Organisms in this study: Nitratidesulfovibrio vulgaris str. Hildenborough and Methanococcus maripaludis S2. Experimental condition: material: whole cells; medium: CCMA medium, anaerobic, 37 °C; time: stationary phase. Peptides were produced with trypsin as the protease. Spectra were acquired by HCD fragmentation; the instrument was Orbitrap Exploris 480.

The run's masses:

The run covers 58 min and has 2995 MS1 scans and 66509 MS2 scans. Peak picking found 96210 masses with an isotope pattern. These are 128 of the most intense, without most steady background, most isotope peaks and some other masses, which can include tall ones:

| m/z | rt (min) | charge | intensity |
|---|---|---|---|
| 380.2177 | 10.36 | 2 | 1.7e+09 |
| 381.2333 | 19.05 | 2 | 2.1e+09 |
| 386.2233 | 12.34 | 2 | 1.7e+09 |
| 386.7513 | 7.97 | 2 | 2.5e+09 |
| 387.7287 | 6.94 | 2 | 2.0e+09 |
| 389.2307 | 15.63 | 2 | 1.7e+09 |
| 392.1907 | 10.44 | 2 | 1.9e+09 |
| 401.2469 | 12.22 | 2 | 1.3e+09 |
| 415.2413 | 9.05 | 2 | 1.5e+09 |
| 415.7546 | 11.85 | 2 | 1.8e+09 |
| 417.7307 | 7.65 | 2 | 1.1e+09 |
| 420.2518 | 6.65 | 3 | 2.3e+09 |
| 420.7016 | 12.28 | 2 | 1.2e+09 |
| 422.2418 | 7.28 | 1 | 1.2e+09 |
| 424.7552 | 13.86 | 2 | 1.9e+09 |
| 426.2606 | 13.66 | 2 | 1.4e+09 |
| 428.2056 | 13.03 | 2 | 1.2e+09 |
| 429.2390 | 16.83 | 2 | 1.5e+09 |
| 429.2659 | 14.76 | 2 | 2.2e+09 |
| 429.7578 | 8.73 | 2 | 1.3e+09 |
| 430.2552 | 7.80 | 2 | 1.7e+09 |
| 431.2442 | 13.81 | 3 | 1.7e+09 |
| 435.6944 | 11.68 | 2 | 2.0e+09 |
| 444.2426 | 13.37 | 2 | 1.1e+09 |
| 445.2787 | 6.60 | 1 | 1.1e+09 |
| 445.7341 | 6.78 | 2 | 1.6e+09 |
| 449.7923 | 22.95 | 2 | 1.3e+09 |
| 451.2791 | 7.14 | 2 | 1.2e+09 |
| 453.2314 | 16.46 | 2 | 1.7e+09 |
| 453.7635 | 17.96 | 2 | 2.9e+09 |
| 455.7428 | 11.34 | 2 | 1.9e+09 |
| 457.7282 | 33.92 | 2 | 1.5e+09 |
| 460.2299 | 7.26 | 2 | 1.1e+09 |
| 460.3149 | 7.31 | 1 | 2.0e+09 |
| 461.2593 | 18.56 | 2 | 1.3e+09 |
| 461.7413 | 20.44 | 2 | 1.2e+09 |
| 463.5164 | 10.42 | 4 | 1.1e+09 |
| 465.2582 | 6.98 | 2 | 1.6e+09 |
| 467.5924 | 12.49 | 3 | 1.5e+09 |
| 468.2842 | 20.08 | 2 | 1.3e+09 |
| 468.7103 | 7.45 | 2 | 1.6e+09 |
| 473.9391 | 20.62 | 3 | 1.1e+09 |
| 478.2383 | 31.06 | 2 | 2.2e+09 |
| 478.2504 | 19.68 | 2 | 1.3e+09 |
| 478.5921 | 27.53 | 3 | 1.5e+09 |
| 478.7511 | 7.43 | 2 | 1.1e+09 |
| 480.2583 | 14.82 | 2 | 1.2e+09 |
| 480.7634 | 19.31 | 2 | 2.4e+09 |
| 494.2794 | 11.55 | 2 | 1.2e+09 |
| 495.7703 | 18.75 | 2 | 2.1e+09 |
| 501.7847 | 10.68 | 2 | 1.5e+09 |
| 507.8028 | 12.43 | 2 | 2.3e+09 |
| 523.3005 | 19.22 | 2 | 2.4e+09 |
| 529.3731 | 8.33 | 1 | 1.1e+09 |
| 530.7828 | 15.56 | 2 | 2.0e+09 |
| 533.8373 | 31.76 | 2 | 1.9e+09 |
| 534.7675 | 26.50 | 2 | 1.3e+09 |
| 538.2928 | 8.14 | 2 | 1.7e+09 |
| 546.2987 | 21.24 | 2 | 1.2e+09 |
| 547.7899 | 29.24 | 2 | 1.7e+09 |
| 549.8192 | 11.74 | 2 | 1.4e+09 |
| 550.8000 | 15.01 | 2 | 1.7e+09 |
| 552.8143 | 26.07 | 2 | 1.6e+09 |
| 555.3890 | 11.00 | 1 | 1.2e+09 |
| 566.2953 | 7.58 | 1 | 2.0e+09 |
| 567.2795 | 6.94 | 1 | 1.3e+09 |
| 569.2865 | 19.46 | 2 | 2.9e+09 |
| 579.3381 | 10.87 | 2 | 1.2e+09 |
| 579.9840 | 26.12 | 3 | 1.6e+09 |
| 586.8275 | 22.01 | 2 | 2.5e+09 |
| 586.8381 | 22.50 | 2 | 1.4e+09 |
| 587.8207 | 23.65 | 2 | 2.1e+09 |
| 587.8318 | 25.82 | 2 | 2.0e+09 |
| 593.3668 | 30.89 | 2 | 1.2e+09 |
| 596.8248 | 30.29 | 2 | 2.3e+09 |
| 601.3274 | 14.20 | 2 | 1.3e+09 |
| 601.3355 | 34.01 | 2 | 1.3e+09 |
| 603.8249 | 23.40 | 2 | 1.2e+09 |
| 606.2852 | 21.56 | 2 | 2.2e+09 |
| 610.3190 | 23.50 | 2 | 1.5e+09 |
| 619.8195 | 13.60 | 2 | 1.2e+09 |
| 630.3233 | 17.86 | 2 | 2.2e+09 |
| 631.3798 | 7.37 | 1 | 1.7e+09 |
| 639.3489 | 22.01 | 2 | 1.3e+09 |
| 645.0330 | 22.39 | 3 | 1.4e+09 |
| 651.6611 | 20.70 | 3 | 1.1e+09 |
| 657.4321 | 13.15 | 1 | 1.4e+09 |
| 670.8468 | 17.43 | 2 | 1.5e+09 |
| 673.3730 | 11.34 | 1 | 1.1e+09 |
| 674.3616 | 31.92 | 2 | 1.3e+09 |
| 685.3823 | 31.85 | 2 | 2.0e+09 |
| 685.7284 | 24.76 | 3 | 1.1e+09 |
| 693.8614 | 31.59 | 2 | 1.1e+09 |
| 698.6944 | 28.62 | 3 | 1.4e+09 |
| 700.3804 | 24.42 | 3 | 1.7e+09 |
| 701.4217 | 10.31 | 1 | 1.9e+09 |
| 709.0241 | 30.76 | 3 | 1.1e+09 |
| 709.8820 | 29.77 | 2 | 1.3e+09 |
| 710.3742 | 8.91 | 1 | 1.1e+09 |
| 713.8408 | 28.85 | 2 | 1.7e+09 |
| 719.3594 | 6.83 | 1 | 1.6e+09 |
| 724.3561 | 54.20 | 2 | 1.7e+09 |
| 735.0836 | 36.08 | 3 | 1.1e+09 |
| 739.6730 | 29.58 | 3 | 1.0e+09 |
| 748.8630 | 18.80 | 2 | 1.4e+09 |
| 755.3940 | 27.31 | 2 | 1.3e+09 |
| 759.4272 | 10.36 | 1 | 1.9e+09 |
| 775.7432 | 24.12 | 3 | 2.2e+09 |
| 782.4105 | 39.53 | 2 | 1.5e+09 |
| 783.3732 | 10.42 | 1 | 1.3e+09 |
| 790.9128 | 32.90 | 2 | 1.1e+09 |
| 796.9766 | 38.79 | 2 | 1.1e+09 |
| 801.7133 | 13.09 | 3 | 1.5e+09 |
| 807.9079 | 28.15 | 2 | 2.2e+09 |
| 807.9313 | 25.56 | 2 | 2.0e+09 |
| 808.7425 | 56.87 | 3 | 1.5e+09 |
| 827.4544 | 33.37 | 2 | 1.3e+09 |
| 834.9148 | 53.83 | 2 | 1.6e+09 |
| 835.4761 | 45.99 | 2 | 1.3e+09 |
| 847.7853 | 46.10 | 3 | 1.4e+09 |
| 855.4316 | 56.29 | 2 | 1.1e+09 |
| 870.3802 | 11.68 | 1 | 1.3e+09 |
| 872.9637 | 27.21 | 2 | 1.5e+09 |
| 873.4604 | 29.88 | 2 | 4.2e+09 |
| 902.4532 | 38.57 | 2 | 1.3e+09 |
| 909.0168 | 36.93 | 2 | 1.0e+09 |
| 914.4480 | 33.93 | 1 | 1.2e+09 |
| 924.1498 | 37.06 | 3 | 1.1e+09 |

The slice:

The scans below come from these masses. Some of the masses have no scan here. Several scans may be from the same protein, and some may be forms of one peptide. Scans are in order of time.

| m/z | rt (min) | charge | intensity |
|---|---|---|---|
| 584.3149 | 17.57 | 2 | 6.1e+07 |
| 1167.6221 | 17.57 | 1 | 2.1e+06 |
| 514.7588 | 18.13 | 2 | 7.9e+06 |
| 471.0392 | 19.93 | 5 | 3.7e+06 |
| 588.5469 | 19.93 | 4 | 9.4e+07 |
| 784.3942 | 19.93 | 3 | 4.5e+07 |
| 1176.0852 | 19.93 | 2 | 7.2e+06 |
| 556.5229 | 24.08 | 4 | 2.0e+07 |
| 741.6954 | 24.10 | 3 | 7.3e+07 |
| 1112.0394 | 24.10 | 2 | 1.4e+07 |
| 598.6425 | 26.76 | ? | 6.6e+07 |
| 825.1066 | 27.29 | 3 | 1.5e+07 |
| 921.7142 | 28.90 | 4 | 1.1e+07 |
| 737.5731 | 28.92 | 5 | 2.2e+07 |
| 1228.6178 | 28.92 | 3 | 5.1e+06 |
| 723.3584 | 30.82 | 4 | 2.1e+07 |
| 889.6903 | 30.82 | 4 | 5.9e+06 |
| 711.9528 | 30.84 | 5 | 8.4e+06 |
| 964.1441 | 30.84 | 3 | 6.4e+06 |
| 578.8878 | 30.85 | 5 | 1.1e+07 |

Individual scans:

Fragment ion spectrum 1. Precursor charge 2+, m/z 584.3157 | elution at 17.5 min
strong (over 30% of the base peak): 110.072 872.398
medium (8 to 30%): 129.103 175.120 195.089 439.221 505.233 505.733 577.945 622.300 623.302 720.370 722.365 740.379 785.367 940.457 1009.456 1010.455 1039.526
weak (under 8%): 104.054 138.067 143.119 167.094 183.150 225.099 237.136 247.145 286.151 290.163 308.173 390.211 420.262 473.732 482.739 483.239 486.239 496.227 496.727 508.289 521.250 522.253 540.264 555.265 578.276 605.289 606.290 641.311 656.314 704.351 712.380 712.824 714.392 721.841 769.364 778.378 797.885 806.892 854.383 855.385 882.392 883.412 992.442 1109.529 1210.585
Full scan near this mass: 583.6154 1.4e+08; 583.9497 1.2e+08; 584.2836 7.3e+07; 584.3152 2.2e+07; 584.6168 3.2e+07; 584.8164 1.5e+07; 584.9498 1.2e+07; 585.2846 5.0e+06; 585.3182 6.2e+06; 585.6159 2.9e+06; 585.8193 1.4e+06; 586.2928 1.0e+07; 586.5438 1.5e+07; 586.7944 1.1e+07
Ions assigned: 175.120 -> y1; 508.289 -> y4; 720.370 -> y6; 940.457 -> y8; 1039.526 -> y9; 606.290 -> y5-NH3
Match: KVGYPDGLYR
Probability correct: 90%
Probable co-eluting peptide: HGIMTTVHSYTMSQR (3+, m/z 583.61): 195.089 -> b2; 308.173 -> b3; 390.211 -> y3; 521.250 -> y4; 540.264 -> b5; 622.300 -> y5; 641.311 -> b6; 740.379 -> b7; 785.367 -> y6; 872.398 -> y7; 1009.456 -> y8

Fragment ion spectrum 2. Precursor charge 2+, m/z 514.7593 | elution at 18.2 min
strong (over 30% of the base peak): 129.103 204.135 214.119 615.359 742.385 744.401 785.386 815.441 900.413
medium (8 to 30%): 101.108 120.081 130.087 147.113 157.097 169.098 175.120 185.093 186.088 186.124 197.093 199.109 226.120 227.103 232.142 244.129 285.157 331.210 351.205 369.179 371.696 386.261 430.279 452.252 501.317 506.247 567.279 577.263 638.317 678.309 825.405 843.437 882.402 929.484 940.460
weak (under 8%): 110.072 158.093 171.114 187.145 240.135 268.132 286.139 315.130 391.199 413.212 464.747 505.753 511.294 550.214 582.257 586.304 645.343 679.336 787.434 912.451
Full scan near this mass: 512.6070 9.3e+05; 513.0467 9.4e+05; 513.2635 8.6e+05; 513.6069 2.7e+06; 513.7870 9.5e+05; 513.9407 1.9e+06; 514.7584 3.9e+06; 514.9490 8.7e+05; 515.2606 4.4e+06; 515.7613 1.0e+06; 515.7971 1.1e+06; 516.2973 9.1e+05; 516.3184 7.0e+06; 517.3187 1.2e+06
Ions assigned: 147.113 -> y1; 204.135 -> y2; 351.205 -> y3; 452.252 -> y4; 567.279 -> y5; 638.317 -> y6; 785.386 -> y7; 900.413 -> y8; 244.129 -> b2; 391.199 -> b3; 577.263 -> b5; 678.309 -> b6; 882.402 -> b8; 129.103 -> y1-H2O; 130.087 -> y1-NH3; 186.124 -> y2-H2O; 226.120 -> b2-H2O; 227.103 -> b2-NH3; 101.108 -> a1; 505.753 -> prec-H2O²⁺; 506.247 -> prec-NH3²⁺; 120.081 -> imm F
Match: KDFADTFGK
Probability correct: 99%

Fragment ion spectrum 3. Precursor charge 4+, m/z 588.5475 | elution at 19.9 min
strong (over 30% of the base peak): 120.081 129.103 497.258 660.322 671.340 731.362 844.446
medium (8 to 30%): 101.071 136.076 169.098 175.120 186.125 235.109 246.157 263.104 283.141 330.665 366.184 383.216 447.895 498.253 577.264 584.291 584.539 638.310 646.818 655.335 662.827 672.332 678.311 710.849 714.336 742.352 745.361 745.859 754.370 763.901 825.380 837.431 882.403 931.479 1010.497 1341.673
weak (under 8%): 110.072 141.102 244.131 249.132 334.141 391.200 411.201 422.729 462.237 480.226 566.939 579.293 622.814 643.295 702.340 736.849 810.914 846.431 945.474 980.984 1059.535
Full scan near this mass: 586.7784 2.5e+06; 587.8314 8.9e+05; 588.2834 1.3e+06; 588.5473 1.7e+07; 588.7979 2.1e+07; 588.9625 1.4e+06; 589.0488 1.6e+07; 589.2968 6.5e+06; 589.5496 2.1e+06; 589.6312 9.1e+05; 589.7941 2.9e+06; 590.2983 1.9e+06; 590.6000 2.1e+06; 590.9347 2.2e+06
Relative to scan 2, this peptide measures about 1322.66 Da heavier. The peaks in common include that scan's b2, b3, b5, b6 and b8.
Ions assigned: 175.120 -> y1; 246.157 -> y2; 383.216 -> y3; 497.258 -> y4; 249.132 -> y4²⁺; 660.322 -> y5; 330.665 -> y5²⁺; 731.362 -> y6; 366.184 -> y6²⁺; 844.446 -> y7; 422.729 -> y7²⁺; 931.479 -> y8; 1059.535 -> y9; 622.814 -> y11²⁺; 1341.673 -> y12; 671.340 -> y12²⁺; 447.895 -> y12³⁺; 763.901 -> y14²⁺; 837.431 -> y15²⁺; 945.474 -> y17²⁺; 980.984 -> y18²⁺; 244.131 -> b2; 391.200 -> b3; 462.237 -> b4; 577.264 -> b5; 678.311 -> b6; 825.380 -> b7; 882.403 -> b8; 1010.497 -> b9; 646.818 -> b12²⁺; 710.849 -> b13²⁺; 754.370 -> b14²⁺; 810.914 -> b15²⁺; 846.431 -> b16²⁺; 643.295 -> y5-NH3; 714.336 -> y6-NH3; 662.827 -> y12-NH3²⁺; 638.310 -> b12-NH3²⁺; 702.340 -> b13-NH3²⁺; 745.361 -> b14-H2O²⁺; 745.859 -> b14-NH3²⁺; 584.291 -> prec-NH3⁴⁺; 141.102 -> int(PA-CO); 169.098 -> int(PA); 186.125 -> int(GK); 235.109 -> int(AY); 263.104 -> int(DF); 283.141 -> int(PAN); 334.141 -> int(DFA); 411.201 -> int(PANQ); 101.071 -> imm Q; 110.072 -> imm H; 120.081 -> imm F; 136.076 -> imm Y; 584.539 -> prec-NH3⁴⁺ iso1
Match: KDFADTFGKPANQSLAYNHAR
Probability correct: 99%

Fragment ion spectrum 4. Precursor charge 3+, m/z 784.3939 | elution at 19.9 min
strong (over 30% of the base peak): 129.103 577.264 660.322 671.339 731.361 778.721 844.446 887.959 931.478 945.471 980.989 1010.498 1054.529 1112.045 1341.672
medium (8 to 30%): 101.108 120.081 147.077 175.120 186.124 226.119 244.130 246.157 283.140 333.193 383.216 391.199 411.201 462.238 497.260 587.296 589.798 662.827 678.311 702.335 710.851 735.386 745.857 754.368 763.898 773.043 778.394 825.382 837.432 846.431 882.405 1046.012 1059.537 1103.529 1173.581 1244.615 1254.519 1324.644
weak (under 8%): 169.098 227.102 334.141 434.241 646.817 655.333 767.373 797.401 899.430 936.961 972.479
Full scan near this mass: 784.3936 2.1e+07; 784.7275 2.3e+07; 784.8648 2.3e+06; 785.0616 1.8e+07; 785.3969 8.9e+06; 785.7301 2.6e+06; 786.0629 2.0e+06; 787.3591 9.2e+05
The same neutral mass as scan 3, in a different charge state and at about the same time. Shared peaks include scan 3's y8, y9, y12, y12²⁺, y14²⁺, y15²⁺, y17²⁺ and y18²⁺.
Ions assigned: 175.120 -> y1; 246.157 -> y2; 383.216 -> y3; 497.260 -> y4; 660.322 -> y5; 731.361 -> y6; 844.446 -> y7; 931.478 -> y8; 1059.537 -> y9; 1173.581 -> y10; 587.296 -> y10²⁺; 1244.615 -> y11; 1341.672 -> y12; 671.339 -> y12²⁺; 735.386 -> y13²⁺; 763.898 -> y14²⁺; 837.432 -> y15²⁺; 887.959 -> y16²⁺; 945.471 -> y17²⁺; 980.989 -> y18²⁺; 1054.529 -> y19²⁺; 1112.045 -> y20²⁺; 244.130 -> b2; 391.199 -> b3; 462.238 -> b4; 577.264 -> b5; 678.311 -> b6; 825.382 -> b7; 882.405 -> b8; 1010.498 -> b9; 589.798 -> b11²⁺; 646.817 -> b12²⁺; 710.851 -> b13²⁺; 754.368 -> b14²⁺; 846.431 -> b16²⁺; 1324.644 -> y12-NH3; 662.827 -> y12-NH3²⁺; 936.961 -> y17-NH3²⁺; 972.479 -> y18-NH3²⁺; 1046.012 -> y19-NH3²⁺; 1103.529 -> y20-NH3²⁺; 226.119 -> b2-H2O; 227.102 -> b2-NH3; 702.335 -> b13-NH3²⁺; 745.857 -> b14-NH3²⁺; 101.108 -> a1; 434.241 -> a4; 778.394 -> prec-H2O³⁺; 778.721 -> prec-NH3³⁺; 169.098 -> int(PA); 186.124 -> int(GK); 283.140 -> int(PAN); 333.193 -> int(FGK); 334.141 -> int(DFA); 411.201 -> int(PANQ); 120.081 -> imm F
Match: KDFADTFGKPANQSLAYNHAR
Probability correct: 99%

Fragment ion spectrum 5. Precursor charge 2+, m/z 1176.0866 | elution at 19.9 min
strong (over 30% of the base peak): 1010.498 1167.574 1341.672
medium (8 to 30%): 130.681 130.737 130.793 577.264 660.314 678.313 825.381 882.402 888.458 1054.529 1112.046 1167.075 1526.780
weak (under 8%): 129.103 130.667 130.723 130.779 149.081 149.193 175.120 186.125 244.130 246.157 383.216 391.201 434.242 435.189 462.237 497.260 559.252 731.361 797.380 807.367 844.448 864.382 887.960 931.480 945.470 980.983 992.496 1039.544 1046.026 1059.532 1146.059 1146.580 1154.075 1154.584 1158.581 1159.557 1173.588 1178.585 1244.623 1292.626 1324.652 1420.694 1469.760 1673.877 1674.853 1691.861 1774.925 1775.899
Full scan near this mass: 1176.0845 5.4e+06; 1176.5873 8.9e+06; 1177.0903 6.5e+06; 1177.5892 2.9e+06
The same neutral mass as scan 4, at another charge and at about the same time. Shared peaks include that scan's y10, y11, y12, y16²⁺, y17²⁺, y18²⁺, y19²⁺ and y20²⁺.
Ions assigned: 175.120 -> y1; 246.157 -> y2; 383.216 -> y3; 497.260 -> y4; 660.314 -> y5; 731.361 -> y6; 844.448 -> y7; 931.480 -> y8; 1059.532 -> y9; 1173.588 -> y10; 1244.623 -> y11; 1341.672 -> y12; 1469.760 -> y13; 1526.780 -> y14; 1673.877 -> y15; 1774.925 -> y16; 887.960 -> y16²⁺; 945.470 -> y17²⁺; 980.983 -> y18²⁺; 1054.529 -> y19²⁺; 1112.046 -> y20²⁺; 244.130 -> b2; 391.201 -> b3; 462.237 -> b4; 577.264 -> b5; 678.313 -> b6; 825.381 -> b7; 882.402 -> b8; 1010.498 -> b9; 1178.585 -> b11; 1292.626 -> b12; 1420.694 -> b13; 1691.861 -> b16; 1324.652 -> y12-NH3; 1046.026 -> y19-NH3²⁺; 559.252 -> b5-H2O; 807.367 -> b7-H2O; 864.382 -> b8-H2O; 992.496 -> b9-H2O; 434.242 -> a4; 1167.075 -> prec-H2O²⁺; 1167.574 -> prec-NH3²⁺; 186.125 -> int(GK); 435.189 -> int(FADT); 888.458 -> y16²⁺ iso1
Match: KDFADTFGKPANQSLAYNHAR
Probability correct: 99%

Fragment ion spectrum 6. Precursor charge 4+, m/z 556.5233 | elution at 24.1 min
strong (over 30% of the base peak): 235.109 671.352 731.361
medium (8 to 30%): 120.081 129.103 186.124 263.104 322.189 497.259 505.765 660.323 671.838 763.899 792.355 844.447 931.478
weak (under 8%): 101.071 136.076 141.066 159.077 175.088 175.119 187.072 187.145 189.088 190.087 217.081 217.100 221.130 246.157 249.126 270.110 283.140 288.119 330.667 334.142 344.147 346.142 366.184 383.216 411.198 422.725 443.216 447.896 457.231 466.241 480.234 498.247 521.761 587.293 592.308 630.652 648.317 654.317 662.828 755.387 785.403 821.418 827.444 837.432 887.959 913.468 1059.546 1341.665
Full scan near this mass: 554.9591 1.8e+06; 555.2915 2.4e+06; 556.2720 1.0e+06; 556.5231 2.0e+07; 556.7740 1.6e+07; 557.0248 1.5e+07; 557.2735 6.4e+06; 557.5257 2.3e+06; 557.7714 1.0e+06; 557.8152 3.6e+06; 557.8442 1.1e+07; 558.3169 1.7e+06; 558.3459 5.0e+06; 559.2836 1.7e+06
Against scan 5, the neutral mass is about 128.09 Da lighter. The peaks in common include scan 5's y4, y5, y6, y7, y8, y9, y12 and y16²⁺. Moved by the same mass: scan 5's b3 to 263.104 (b2 here), b4 to 334.142 (b3 here).
Ions assigned: 175.119 -> y1; 246.157 -> y2; 383.216 -> y3; 497.259 -> y4; 660.323 -> y5; 330.667 -> y5²⁺; 731.361 -> y6; 366.184 -> y6²⁺; 844.447 -> y7; 422.725 -> y7²⁺; 931.478 -> y8; 466.241 -> y8²⁺; 1059.546 -> y9; 587.293 -> y10²⁺; 1341.665 -> y12; 447.896 -> y12³⁺; 763.899 -> y14²⁺; 837.432 -> y15²⁺; 887.959 -> y16²⁺; 592.308 -> y16³⁺; 630.652 -> y17³⁺; 263.104 -> b2; 334.142 -> b3; 480.234 -> y4-NH3; 913.468 -> y8-H2O; 457.231 -> y8-H2O²⁺; 521.761 -> y9-NH3²⁺; 662.828 -> y12-NH3²⁺; 755.387 -> y14-NH3²⁺; 235.109 -> a2; 159.077 -> int(AD-CO); 186.124 -> int(GK); 187.072 -> int(AD); 189.088 -> int(DT-CO); 217.081 -> int(DT); 221.130 -> int(TF-CO); 249.126 -> int(TF); 270.110 -> int(ADT-H2O); 283.140 -> int(PAN); 288.119 -> int(ADT); 411.198 -> int(PANQ); 101.071 -> imm Q; 120.081 -> imm F; 136.076 -> imm Y
Match: DFADTFGKPANQSLAYNHAR
Probability correct: 99%

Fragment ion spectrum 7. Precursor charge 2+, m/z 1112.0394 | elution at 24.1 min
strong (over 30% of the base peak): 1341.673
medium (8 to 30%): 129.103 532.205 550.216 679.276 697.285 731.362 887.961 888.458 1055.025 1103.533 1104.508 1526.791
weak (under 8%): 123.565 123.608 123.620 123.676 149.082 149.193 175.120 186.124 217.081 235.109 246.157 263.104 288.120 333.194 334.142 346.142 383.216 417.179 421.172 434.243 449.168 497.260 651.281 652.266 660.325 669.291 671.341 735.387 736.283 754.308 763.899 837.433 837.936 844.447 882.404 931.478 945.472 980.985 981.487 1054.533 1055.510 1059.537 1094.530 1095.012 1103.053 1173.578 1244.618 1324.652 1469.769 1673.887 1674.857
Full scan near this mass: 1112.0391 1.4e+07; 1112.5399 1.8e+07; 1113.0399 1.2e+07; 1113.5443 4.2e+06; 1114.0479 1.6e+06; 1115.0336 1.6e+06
The same neutral mass as scan 6, at another charge and at about the same time. Shared peaks include scan 6's y6, y7, y8, y9, y12, y14²⁺, y15²⁺ and y16²⁺.
Ions assigned: 175.120 -> y1; 246.157 -> y2; 383.216 -> y3; 497.260 -> y4; 660.325 -> y5; 731.362 -> y6; 844.447 -> y7; 931.478 -> y8; 1059.537 -> y9; 1173.578 -> y10; 1244.618 -> y11; 1341.673 -> y12; 671.341 -> y12²⁺; 1469.769 -> y13; 735.387 -> y13²⁺; 1526.791 -> y14; 763.899 -> y14²⁺; 837.433 -> y15²⁺; 887.961 -> y16²⁺; 945.472 -> y17²⁺; 980.985 -> y18²⁺; 1054.533 -> y19²⁺; 263.104 -> b2; 334.142 -> b3; 449.168 -> b4; 550.216 -> b5; 697.285 -> b6; 754.308 -> b7; 882.404 -> b8; 1324.652 -> y12-NH3; 532.205 -> b5-H2O; 679.276 -> b6-H2O; 235.109 -> a2; 421.172 -> a4; 669.291 -> a6; 1103.533 -> prec-NH3²⁺; 186.124 -> int(GK); 217.081 -> int(DT); 288.120 -> int(ADT); 333.194 -> int(FGK); 434.243 -> int(TFGK); 837.936 -> y15²⁺ iso1; 888.458 -> y16²⁺ iso1; 981.487 -> y18²⁺ iso1
Match: DFADTFGKPANQSLAYNHAR
Probability correct: 99%

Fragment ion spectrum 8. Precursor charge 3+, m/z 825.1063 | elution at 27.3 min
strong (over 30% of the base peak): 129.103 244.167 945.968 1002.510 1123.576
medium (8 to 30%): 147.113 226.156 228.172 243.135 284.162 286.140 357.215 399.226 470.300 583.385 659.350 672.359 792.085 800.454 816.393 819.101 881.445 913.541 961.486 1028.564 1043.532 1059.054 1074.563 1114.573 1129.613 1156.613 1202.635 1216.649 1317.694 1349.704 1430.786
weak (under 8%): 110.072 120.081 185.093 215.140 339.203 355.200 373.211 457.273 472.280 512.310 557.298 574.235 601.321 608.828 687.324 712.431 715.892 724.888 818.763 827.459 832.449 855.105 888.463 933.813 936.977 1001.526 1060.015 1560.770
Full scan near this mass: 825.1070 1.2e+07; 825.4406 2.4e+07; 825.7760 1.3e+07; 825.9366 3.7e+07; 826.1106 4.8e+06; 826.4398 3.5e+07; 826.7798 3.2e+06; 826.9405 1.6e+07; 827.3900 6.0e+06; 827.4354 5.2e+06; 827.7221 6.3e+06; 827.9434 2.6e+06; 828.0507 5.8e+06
Ions assigned: 147.113 -> y1; 244.167 -> y2; 373.211 -> y3; 472.280 -> y4; 601.321 -> y5; 672.359 -> y6; 800.454 -> y7; 913.541 -> y8; 457.273 -> y8²⁺; 1028.564 -> y9; 1129.613 -> y10; 1216.649 -> y11; 608.828 -> y11²⁺; 1317.694 -> y12; 659.350 -> y12²⁺; 1430.786 -> y13; 715.892 -> y13²⁺; 881.445 -> y16²⁺; 945.968 -> y17²⁺; 1002.510 -> y18²⁺; 1059.054 -> y19²⁺; 1123.576 -> y20²⁺; 792.085 -> y21³⁺; 228.172 -> b2; 357.215 -> b3; 470.300 -> b4; 583.385 -> b5; 712.431 -> b6; 827.459 -> b7; 1043.532 -> b9; 1156.613 -> b10; 1560.770 -> b14; 1001.526 -> b18²⁺; 129.103 -> y1-H2O; 226.156 -> y2-H2O; 355.200 -> y3-H2O; 1114.573 -> y20-H2O²⁺; 339.203 -> b3-H2O; 819.101 -> prec-H2O³⁺; 215.140 -> int(IT); 243.135 -> int(EL)
Match: VKELLEDSEITSTDIKAEVEPK
Probability correct: 99%
Probable co-eluting peptide: TTVFQLEIEEEGKK (2+, m/z 825.94): 832.449 -> y7; 961.486 -> y8; 1202.635 -> y10; 1349.704 -> y11

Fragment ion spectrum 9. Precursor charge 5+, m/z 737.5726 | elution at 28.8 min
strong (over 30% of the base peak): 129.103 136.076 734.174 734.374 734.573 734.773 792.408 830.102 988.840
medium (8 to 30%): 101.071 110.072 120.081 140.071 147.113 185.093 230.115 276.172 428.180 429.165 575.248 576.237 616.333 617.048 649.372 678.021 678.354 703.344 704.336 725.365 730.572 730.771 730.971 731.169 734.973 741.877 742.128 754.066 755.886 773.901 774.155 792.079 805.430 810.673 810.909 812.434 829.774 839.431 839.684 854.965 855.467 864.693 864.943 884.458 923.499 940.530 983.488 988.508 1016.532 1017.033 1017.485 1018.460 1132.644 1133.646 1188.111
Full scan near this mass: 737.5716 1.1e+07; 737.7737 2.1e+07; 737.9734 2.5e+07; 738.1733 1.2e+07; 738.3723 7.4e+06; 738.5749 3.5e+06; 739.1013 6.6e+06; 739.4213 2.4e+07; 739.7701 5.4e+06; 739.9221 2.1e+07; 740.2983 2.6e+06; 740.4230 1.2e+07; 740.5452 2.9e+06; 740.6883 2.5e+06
Ions assigned: 147.113 -> y1; 649.372 -> y5; 812.434 -> y6; 940.530 -> y7; 755.886 -> y12²⁺; 805.430 -> y13²⁺; 854.965 -> y14²⁺; 923.499 -> y15²⁺; 1016.532 -> y17²⁺; 678.021 -> y17³⁺; 792.079 -> y20³⁺; 829.774 -> y21³⁺; 988.508 -> y25³⁺; 230.115 -> b2; 725.365 -> b19³⁺; 129.103 -> y1-H2O; 428.180 -> b4-H2O; 429.165 -> b4-NH3; 575.248 -> b5-H2O; 576.237 -> b5-NH3; 703.344 -> b6-H2O; 704.336 -> b6-NH3; 101.071 -> a1; 734.174 -> prec-NH3⁵⁺; 110.072 -> imm H; 120.081 -> imm F; 136.076 -> imm Y; 678.354 -> y17³⁺ iso1; 734.374 -> prec-NH3⁵⁺ iso1; 734.573 -> prec-NH3⁵⁺ iso2; 734.773 -> prec-NH3⁵⁺ iso3; 792.408 -> y20³⁺ iso1; 830.102 -> y21³⁺ iso1; 855.467 -> y14²⁺ iso1; 988.840 -> y25³⁺ iso1; 1017.033 -> y17²⁺ iso1
Match: QTTDFKPSEYLDNIGEHVVGHNYVKYPYNKK
Probability correct: 90%

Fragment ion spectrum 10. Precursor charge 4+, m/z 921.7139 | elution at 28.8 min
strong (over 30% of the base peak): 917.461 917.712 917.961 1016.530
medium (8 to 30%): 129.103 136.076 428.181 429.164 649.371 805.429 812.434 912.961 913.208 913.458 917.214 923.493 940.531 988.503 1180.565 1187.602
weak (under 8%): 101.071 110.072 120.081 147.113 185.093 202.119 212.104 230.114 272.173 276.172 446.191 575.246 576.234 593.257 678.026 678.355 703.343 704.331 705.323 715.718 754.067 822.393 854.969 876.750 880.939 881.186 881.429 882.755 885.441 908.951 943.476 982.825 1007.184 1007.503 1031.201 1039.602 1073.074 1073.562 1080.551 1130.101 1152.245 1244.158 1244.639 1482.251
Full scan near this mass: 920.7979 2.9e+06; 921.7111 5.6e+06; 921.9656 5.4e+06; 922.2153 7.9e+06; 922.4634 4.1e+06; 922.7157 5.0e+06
Same neutral mass as scan 9, at another charge and at about the same time. The peaks in common include scan 9's y6, y7, y13²⁺, y14²⁺, y15²⁺, y17²⁺, y17³⁺ and y25³⁺.
Ions assigned: 147.113 -> y1; 649.371 -> y5; 812.434 -> y6; 940.531 -> y7; 1039.602 -> y8; 805.429 -> y13²⁺; 854.969 -> y14²⁺; 923.493 -> y15²⁺; 1016.530 -> y17²⁺; 678.026 -> y17³⁺; 1073.074 -> y18²⁺; 715.718 -> y18³⁺; 1130.101 -> y19²⁺; 1187.602 -> y20²⁺; 1244.158 -> y21²⁺; 1482.251 -> y25²⁺; 988.503 -> y25³⁺; 1031.201 -> y26³⁺; 1152.245 -> y29³⁺; 230.114 -> b2; 446.191 -> b4; 593.257 -> b5; 129.103 -> y1-H2O; 212.104 -> b2-H2O; 428.181 -> b4-H2O; 429.164 -> b4-NH3; 575.246 -> b5-H2O; 576.234 -> b5-NH3; 703.343 -> b6-H2O; 704.331 -> b6-NH3; 101.071 -> a1; 202.119 -> a2; 917.214 -> prec-H2O⁴⁺; 917.461 -> prec-NH3⁴⁺; 185.093 -> int(PS); 276.172 -> int(FK); 110.072 -> imm H; 120.081 -> imm F; 136.076 -> imm Y; 678.355 -> y17³⁺ iso1; 917.712 -> prec-NH3⁴⁺ iso1; 917.961 -> prec-NH3⁴⁺ iso2
Match: QTTDFKPSEYLDNIGEHVVGHNYVKYPYNKK
Probability correct: 99%

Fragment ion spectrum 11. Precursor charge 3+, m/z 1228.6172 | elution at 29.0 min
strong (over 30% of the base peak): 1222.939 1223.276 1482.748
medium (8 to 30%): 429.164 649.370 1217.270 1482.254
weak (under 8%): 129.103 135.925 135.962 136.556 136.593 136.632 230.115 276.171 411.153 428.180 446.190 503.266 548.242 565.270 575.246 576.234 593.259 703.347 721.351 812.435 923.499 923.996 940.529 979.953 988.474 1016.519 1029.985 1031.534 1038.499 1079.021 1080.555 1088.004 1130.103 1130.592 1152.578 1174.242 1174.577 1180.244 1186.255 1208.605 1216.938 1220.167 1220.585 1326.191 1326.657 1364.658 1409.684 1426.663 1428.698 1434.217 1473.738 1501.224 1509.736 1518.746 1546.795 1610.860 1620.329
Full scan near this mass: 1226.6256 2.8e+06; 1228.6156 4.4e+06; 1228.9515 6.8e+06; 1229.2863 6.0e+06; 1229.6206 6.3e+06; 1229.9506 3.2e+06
Same neutral mass as scan 9, at another charge and at about the same time. The peaks in common include scan 9's b2, y5, y6, y7, y15²⁺ and y17²⁺.
Ions assigned: 649.370 -> y5; 812.435 -> y6; 940.529 -> y7; 923.499 -> y15²⁺; 1016.519 -> y17²⁺; 1130.103 -> y19²⁺; 1482.254 -> y25²⁺; 230.115 -> b2; 446.190 -> b4; 593.259 -> b5; 721.351 -> b6; 988.474 -> b17²⁺; 129.103 -> y1-H2O; 1473.738 -> y25-NH3²⁺; 428.180 -> b4-H2O; 429.164 -> b4-NH3; 575.246 -> b5-H2O; 576.234 -> b5-NH3; 703.347 -> b6-H2O; 979.953 -> b17-NH3²⁺; 1079.021 -> b19-NH3²⁺; 1509.736 -> b26-NH3²⁺; 1222.939 -> prec-NH3³⁺; 503.266 -> int(PYNK); 923.996 -> y15²⁺ iso1; 1223.276 -> prec-NH3³⁺ iso1
Match: QTTDFKPSEYLDNIGEHVVGHNYVKYPYNKK
Probability correct: 90%

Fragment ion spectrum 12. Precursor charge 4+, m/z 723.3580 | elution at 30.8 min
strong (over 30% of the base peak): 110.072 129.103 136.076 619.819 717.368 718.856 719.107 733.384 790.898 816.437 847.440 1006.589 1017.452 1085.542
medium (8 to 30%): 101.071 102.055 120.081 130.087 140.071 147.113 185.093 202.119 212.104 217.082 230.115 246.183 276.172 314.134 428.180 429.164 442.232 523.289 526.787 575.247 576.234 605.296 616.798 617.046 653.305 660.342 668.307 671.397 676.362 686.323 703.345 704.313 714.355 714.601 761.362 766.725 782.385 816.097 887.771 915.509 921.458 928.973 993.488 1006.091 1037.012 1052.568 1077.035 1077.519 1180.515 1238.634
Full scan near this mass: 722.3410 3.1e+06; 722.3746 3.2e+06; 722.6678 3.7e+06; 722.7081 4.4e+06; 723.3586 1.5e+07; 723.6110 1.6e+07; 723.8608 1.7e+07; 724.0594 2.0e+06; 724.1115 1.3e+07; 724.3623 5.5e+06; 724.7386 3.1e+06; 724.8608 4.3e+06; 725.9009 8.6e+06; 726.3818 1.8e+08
Compared with scan 10, this peptide measures about 793.42 Da lighter. Shared peaks include scan 10's b2 and y1. Moved by the same mass, divided by the ion's charge: scan 10's y8 to 246.183 (y2 here), y15²⁺ to 526.787 (y9²⁺ here), y17²⁺ to 619.819 (y11²⁺ here), y18²⁺ to 676.362 (y12²⁺ here), y19²⁺ to 733.384 (y13²⁺ here).
Ions assigned: 147.113 -> y1; 246.183 -> y2; 523.289 -> y4; 717.368 -> y6; 816.437 -> y7; 915.509 -> y8; 1052.568 -> y9; 526.787 -> y9²⁺; 1238.634 -> y11; 619.819 -> y11²⁺; 676.362 -> y12²⁺; 733.384 -> y13²⁺; 790.898 -> y14²⁺; 847.440 -> y15²⁺; 928.973 -> y16²⁺; 993.488 -> y17²⁺; 1037.012 -> y18²⁺; 1085.542 -> y19²⁺; 766.725 -> y20³⁺; 887.771 -> y23³⁺; 921.458 -> y24³⁺; 230.115 -> b2; 129.103 -> y1-H2O; 130.087 -> y1-NH3; 782.385 -> y14-NH3²⁺; 212.104 -> b2-H2O; 314.134 -> b3-NH3; 428.180 -> b4-H2O; 429.164 -> b4-NH3; 575.247 -> b5-H2O; 576.234 -> b5-NH3; 703.345 -> b6-H2O; 1017.452 -> b9-NH3; 1180.515 -> b10-NH3; 101.071 -> a1; 202.119 -> a2; 718.856 -> prec-H2O⁴⁺; 719.107 -> prec-NH3⁴⁺; 185.093 -> int(PS); 217.082 -> int(TD); 276.172 -> int(FK); 442.232 -> int(KPSE); 102.055 -> imm E; 110.072 -> imm H; 120.081 -> imm F; 136.076 -> imm Y
Match: QTTDFKPSEYLDNIGEHVVGHNYVK
Probability correct: 99%

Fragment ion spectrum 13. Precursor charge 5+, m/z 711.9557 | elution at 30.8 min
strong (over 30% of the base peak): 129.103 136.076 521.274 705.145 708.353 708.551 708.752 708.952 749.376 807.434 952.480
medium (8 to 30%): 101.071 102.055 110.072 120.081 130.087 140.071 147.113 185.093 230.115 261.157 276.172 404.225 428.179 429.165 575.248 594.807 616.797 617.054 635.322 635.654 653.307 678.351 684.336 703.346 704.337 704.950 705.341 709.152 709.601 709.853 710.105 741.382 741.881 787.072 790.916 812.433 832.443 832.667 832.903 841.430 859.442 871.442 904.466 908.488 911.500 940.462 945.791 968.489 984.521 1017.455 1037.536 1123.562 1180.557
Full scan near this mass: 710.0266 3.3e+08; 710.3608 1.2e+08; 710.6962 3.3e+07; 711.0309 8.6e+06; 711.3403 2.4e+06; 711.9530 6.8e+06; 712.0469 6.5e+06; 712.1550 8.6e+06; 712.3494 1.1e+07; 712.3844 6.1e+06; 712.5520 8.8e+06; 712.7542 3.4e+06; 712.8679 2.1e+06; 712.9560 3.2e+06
Against scan 10, this peptide measures about 128.08 Da lighter. Shared peaks include that scan's b2 and y1. Shifted by that mass, divided by the ion's charge: that scan's y5 to 521.274 (y4 here), y6 to 684.336 (y5 here), y7 to 812.433 (y6 here), y8 to 911.500 (y7 here), y13²⁺ to 741.382 (y12²⁺ here).
Ions assigned: 147.113 -> y1; 261.157 -> y2; 521.274 -> y4; 684.336 -> y5; 812.433 -> y6; 911.500 -> y7; 594.807 -> y9²⁺; 741.382 -> y12²⁺; 790.916 -> y13²⁺; 859.442 -> y14²⁺; 952.480 -> y16²⁺; 635.322 -> y16³⁺; 1123.562 -> y19²⁺; 749.376 -> y19³⁺; 787.072 -> y20³⁺; 841.430 -> y21³⁺; 945.791 -> y24³⁺; 1037.536 -> y26³⁺; 230.115 -> b2; 129.103 -> y1-H2O; 130.087 -> y1-NH3; 428.179 -> b4-H2O; 429.165 -> b4-NH3; 575.248 -> b5-H2O; 703.346 -> b6-H2O; 704.337 -> b6-NH3; 1017.455 -> b9-NH3; 101.071 -> a1; 708.353 -> prec-H2O⁵⁺; 708.551 -> prec-NH3⁵⁺; 185.093 -> int(PS); 276.172 -> int(FK); 102.055 -> imm E; 110.072 -> imm H; 120.081 -> imm F; 136.076 -> imm Y; 635.654 -> y16³⁺ iso1; 708.752 -> prec-NH3⁵⁺ iso1; 708.952 -> prec-NH3⁵⁺ iso2; 709.152 -> prec-NH3⁵⁺ iso3; 741.881 -> y12²⁺ iso1
Match: QTTDFKPSEYLDNIGEHVVGHNYVKYPYNK
Probability correct: 99%
Probable co-eluting peptide: GLMAKPSGEIIETPITSSFR (3+, m/z 712.05): 807.434 -> y7; 871.442 -> b9; 908.488 -> y8; 984.521 -> b10

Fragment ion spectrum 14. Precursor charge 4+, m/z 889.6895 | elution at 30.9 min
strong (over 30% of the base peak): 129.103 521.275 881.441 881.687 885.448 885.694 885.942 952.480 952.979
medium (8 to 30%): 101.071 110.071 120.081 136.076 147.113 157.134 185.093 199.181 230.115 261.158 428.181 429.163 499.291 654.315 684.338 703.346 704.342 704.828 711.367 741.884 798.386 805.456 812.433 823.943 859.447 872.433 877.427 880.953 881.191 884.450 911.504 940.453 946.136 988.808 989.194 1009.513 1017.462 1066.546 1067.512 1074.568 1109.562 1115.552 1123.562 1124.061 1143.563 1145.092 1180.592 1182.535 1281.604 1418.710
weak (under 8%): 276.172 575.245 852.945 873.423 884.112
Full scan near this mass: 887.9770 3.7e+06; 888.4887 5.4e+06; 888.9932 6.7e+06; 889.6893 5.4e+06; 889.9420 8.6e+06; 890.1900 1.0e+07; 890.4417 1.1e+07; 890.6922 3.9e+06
Same neutral mass as scan 13, in a different charge state and at about the same time. Recurring here: that scan's y2, y4, y5, y6, y7, y14²⁺, y16²⁺ and y19²⁺.
Ions assigned: 147.113 -> y1; 261.158 -> y2; 521.275 -> y4; 684.338 -> y5; 812.433 -> y6; 911.504 -> y7; 1074.568 -> y8; 859.447 -> y14²⁺; 952.480 -> y16²⁺; 1123.562 -> y19²⁺; 884.450 -> y22³⁺; 1109.562 -> y28³⁺; 230.115 -> b2; 129.103 -> y1-H2O; 428.181 -> b4-H2O; 429.163 -> b4-NH3; 575.245 -> b5-H2O; 703.346 -> b6-H2O; 1017.462 -> b9-NH3; 704.828 -> b12-NH3²⁺; 101.071 -> a1; 110.071 -> imm H; 120.081 -> imm F; 136.076 -> imm Y; 952.979 -> y16²⁺ iso1; 1124.061 -> y19²⁺ iso1
Match: QTTDFKPSEYLDNIGEHVVGHNYVKYPYNK
Probability correct: 90%

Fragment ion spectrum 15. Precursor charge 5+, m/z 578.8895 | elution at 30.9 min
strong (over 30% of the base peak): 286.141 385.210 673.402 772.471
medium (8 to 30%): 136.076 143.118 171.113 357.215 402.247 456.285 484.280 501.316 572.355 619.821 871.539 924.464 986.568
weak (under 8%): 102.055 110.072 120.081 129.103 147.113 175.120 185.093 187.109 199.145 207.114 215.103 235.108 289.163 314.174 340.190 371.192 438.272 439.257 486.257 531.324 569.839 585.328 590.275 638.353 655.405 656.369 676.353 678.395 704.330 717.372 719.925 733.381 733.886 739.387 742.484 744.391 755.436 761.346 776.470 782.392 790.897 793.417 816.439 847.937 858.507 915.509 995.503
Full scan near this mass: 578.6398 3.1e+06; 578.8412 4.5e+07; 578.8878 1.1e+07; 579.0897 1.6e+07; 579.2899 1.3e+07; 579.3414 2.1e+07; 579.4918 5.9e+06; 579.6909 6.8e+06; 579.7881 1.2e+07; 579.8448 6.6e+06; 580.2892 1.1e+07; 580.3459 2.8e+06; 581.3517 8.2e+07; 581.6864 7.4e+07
The same neutral mass as scan 12, in a different charge state and at about the same time. Recurring here: that scan's y1, y6, y7, y8, y11²⁺, y13²⁺ and y14²⁺.
Ions assigned: 147.113 -> y1; 717.372 -> y6; 816.439 -> y7; 915.509 -> y8; 619.821 -> y11²⁺; 733.381 -> y13²⁺; 790.897 -> y14²⁺; 129.103 -> y1-H2O; 704.330 -> b6-NH3; 590.275 -> b10-H2O²⁺; 761.346 -> b13-H2O²⁺; 102.055 -> imm E; 110.072 -> imm H; 120.081 -> imm F; 136.076 -> imm Y; 733.886 -> y13²⁺ iso1
Match: QTTDFKPSEYLDNIGEHVVGHNYVK
Probability correct: 90%
Probable co-eluting peptide: GLDVVTAVINR (2+, m/z 578.84): 171.113 -> b2; 175.120 -> y1; 286.141 -> b3; 289.163 -> y2; 385.210 -> b4; 402.247 -> y3; 484.280 -> b5; 501.316 -> y4; 572.355 -> y5; 585.328 -> b6; 673.402 -> y6; 755.436 -> b8; 772.471 -> y7; 871.539 -> y8; 986.568 -> y9

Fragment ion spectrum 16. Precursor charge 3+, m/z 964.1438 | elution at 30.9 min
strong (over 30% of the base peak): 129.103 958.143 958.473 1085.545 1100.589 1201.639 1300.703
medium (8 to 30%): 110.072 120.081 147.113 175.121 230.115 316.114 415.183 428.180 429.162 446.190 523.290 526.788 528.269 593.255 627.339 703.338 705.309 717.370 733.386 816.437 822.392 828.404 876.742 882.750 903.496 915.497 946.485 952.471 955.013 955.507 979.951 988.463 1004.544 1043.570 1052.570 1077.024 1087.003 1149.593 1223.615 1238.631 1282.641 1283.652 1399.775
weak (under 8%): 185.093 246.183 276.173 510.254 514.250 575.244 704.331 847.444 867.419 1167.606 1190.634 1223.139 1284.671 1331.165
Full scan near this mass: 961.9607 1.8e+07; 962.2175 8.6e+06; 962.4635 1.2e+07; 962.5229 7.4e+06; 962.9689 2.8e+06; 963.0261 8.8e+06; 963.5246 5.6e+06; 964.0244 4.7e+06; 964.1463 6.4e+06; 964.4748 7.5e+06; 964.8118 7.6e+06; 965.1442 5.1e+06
The same neutral mass as scan 15, at another charge and at about the same time. The peaks in common include scan 15's y1, y6, y7, y8 and y13²⁺.
Ions assigned: 147.113 -> y1; 246.183 -> y2; 523.290 -> y4; 717.370 -> y6; 816.437 -> y7; 915.497 -> y8; 1052.570 -> y9; 526.788 -> y9²⁺; 1238.631 -> y11; 733.386 -> y13²⁺; 847.444 -> y15²⁺; 1085.545 -> y19²⁺; 1149.593 -> y20²⁺; 1223.139 -> y21²⁺; 1331.165 -> y23²⁺; 230.115 -> b2; 446.190 -> b4; 593.255 -> b5; 988.463 -> b17²⁺; 129.103 -> y1-H2O; 1077.024 -> y19-NH3²⁺; 428.180 -> b4-H2O; 429.162 -> b4-NH3; 575.244 -> b5-H2O; 703.338 -> b6-H2O; 704.331 -> b6-NH3; 979.951 -> b17-NH3²⁺; 958.143 -> prec-H2O³⁺; 958.473 -> prec-NH3³⁺; 185.093 -> int(PS); 276.173 -> int(FK); 705.309 -> int(PSEYLD); 110.072 -> imm H; 120.081 -> imm F
Match: QTTDFKPSEYLDNIGEHVVGHNYVK
Probability correct: 99%
Probable co-eluting peptide: TTIDTLDYTGISLNQGSK (2+, m/z 963.99): 903.496 -> y9; 1004.544 -> y10; 1167.606 -> y11; 1282.641 -> y12

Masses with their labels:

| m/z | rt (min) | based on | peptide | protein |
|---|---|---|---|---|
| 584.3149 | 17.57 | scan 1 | KVGYPDGLYR | vhuA |
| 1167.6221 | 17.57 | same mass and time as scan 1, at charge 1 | KVGYPDGLYR | vhuA |
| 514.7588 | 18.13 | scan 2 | KDFADTFGK | vhuA |
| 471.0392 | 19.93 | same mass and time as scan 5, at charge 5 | KDFADTFGKPANQSLAYNHAR | vhuA |
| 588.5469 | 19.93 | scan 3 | KDFADTFGKPANQSLAYNHAR | vhuA |
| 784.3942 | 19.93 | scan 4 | KDFADTFGKPANQSLAYNHAR | vhuA |
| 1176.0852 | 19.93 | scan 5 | KDFADTFGKPANQSLAYNHAR | vhuA |
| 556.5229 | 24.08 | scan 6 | DFADTFGKPANQSLAYNHAR | vhuA |
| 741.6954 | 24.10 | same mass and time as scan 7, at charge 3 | DFADTFGKPANQSLAYNHAR | vhuA |
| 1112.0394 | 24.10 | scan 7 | DFADTFGKPANQSLAYNHAR | vhuA |
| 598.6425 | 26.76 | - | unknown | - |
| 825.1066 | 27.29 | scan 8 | VKELLEDSEITSTDIKAEVEPK | vhuA |
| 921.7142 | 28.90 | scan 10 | QTTDFKPSEYLDNIGEHVVGHNYVKYPYNKK | vhuA |
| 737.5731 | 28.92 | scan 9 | QTTDFKPSEYLDNIGEHVVGHNYVKYPYNKK | vhuA |
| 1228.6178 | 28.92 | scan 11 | QTTDFKPSEYLDNIGEHVVGHNYVKYPYNKK | vhuA |
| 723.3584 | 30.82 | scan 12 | QTTDFKPSEYLDNIGEHVVGHNYVK | vhuA |
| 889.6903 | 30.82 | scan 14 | QTTDFKPSEYLDNIGEHVVGHNYVKYPYNK | vhuA |
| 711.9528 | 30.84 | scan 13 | QTTDFKPSEYLDNIGEHVVGHNYVKYPYNK | vhuA |
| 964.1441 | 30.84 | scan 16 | QTTDFKPSEYLDNIGEHVVGHNYVK | vhuA |
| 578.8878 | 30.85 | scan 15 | QTTDFKPSEYLDNIGEHVVGHNYVK | vhuA |

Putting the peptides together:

- Scans 1, 2, 3, 4, 5, 6, 7, 8, 9, 10, 11, 12, 13, 14, 15 and 16: 8 peptides of F420-non-reducing hydrogenase subunit alpha (vhuA, Q6LWL5, Methanococcus maripaludis). These scans cover residues 248-287, 310-330 and 341-362 of its 418 residues.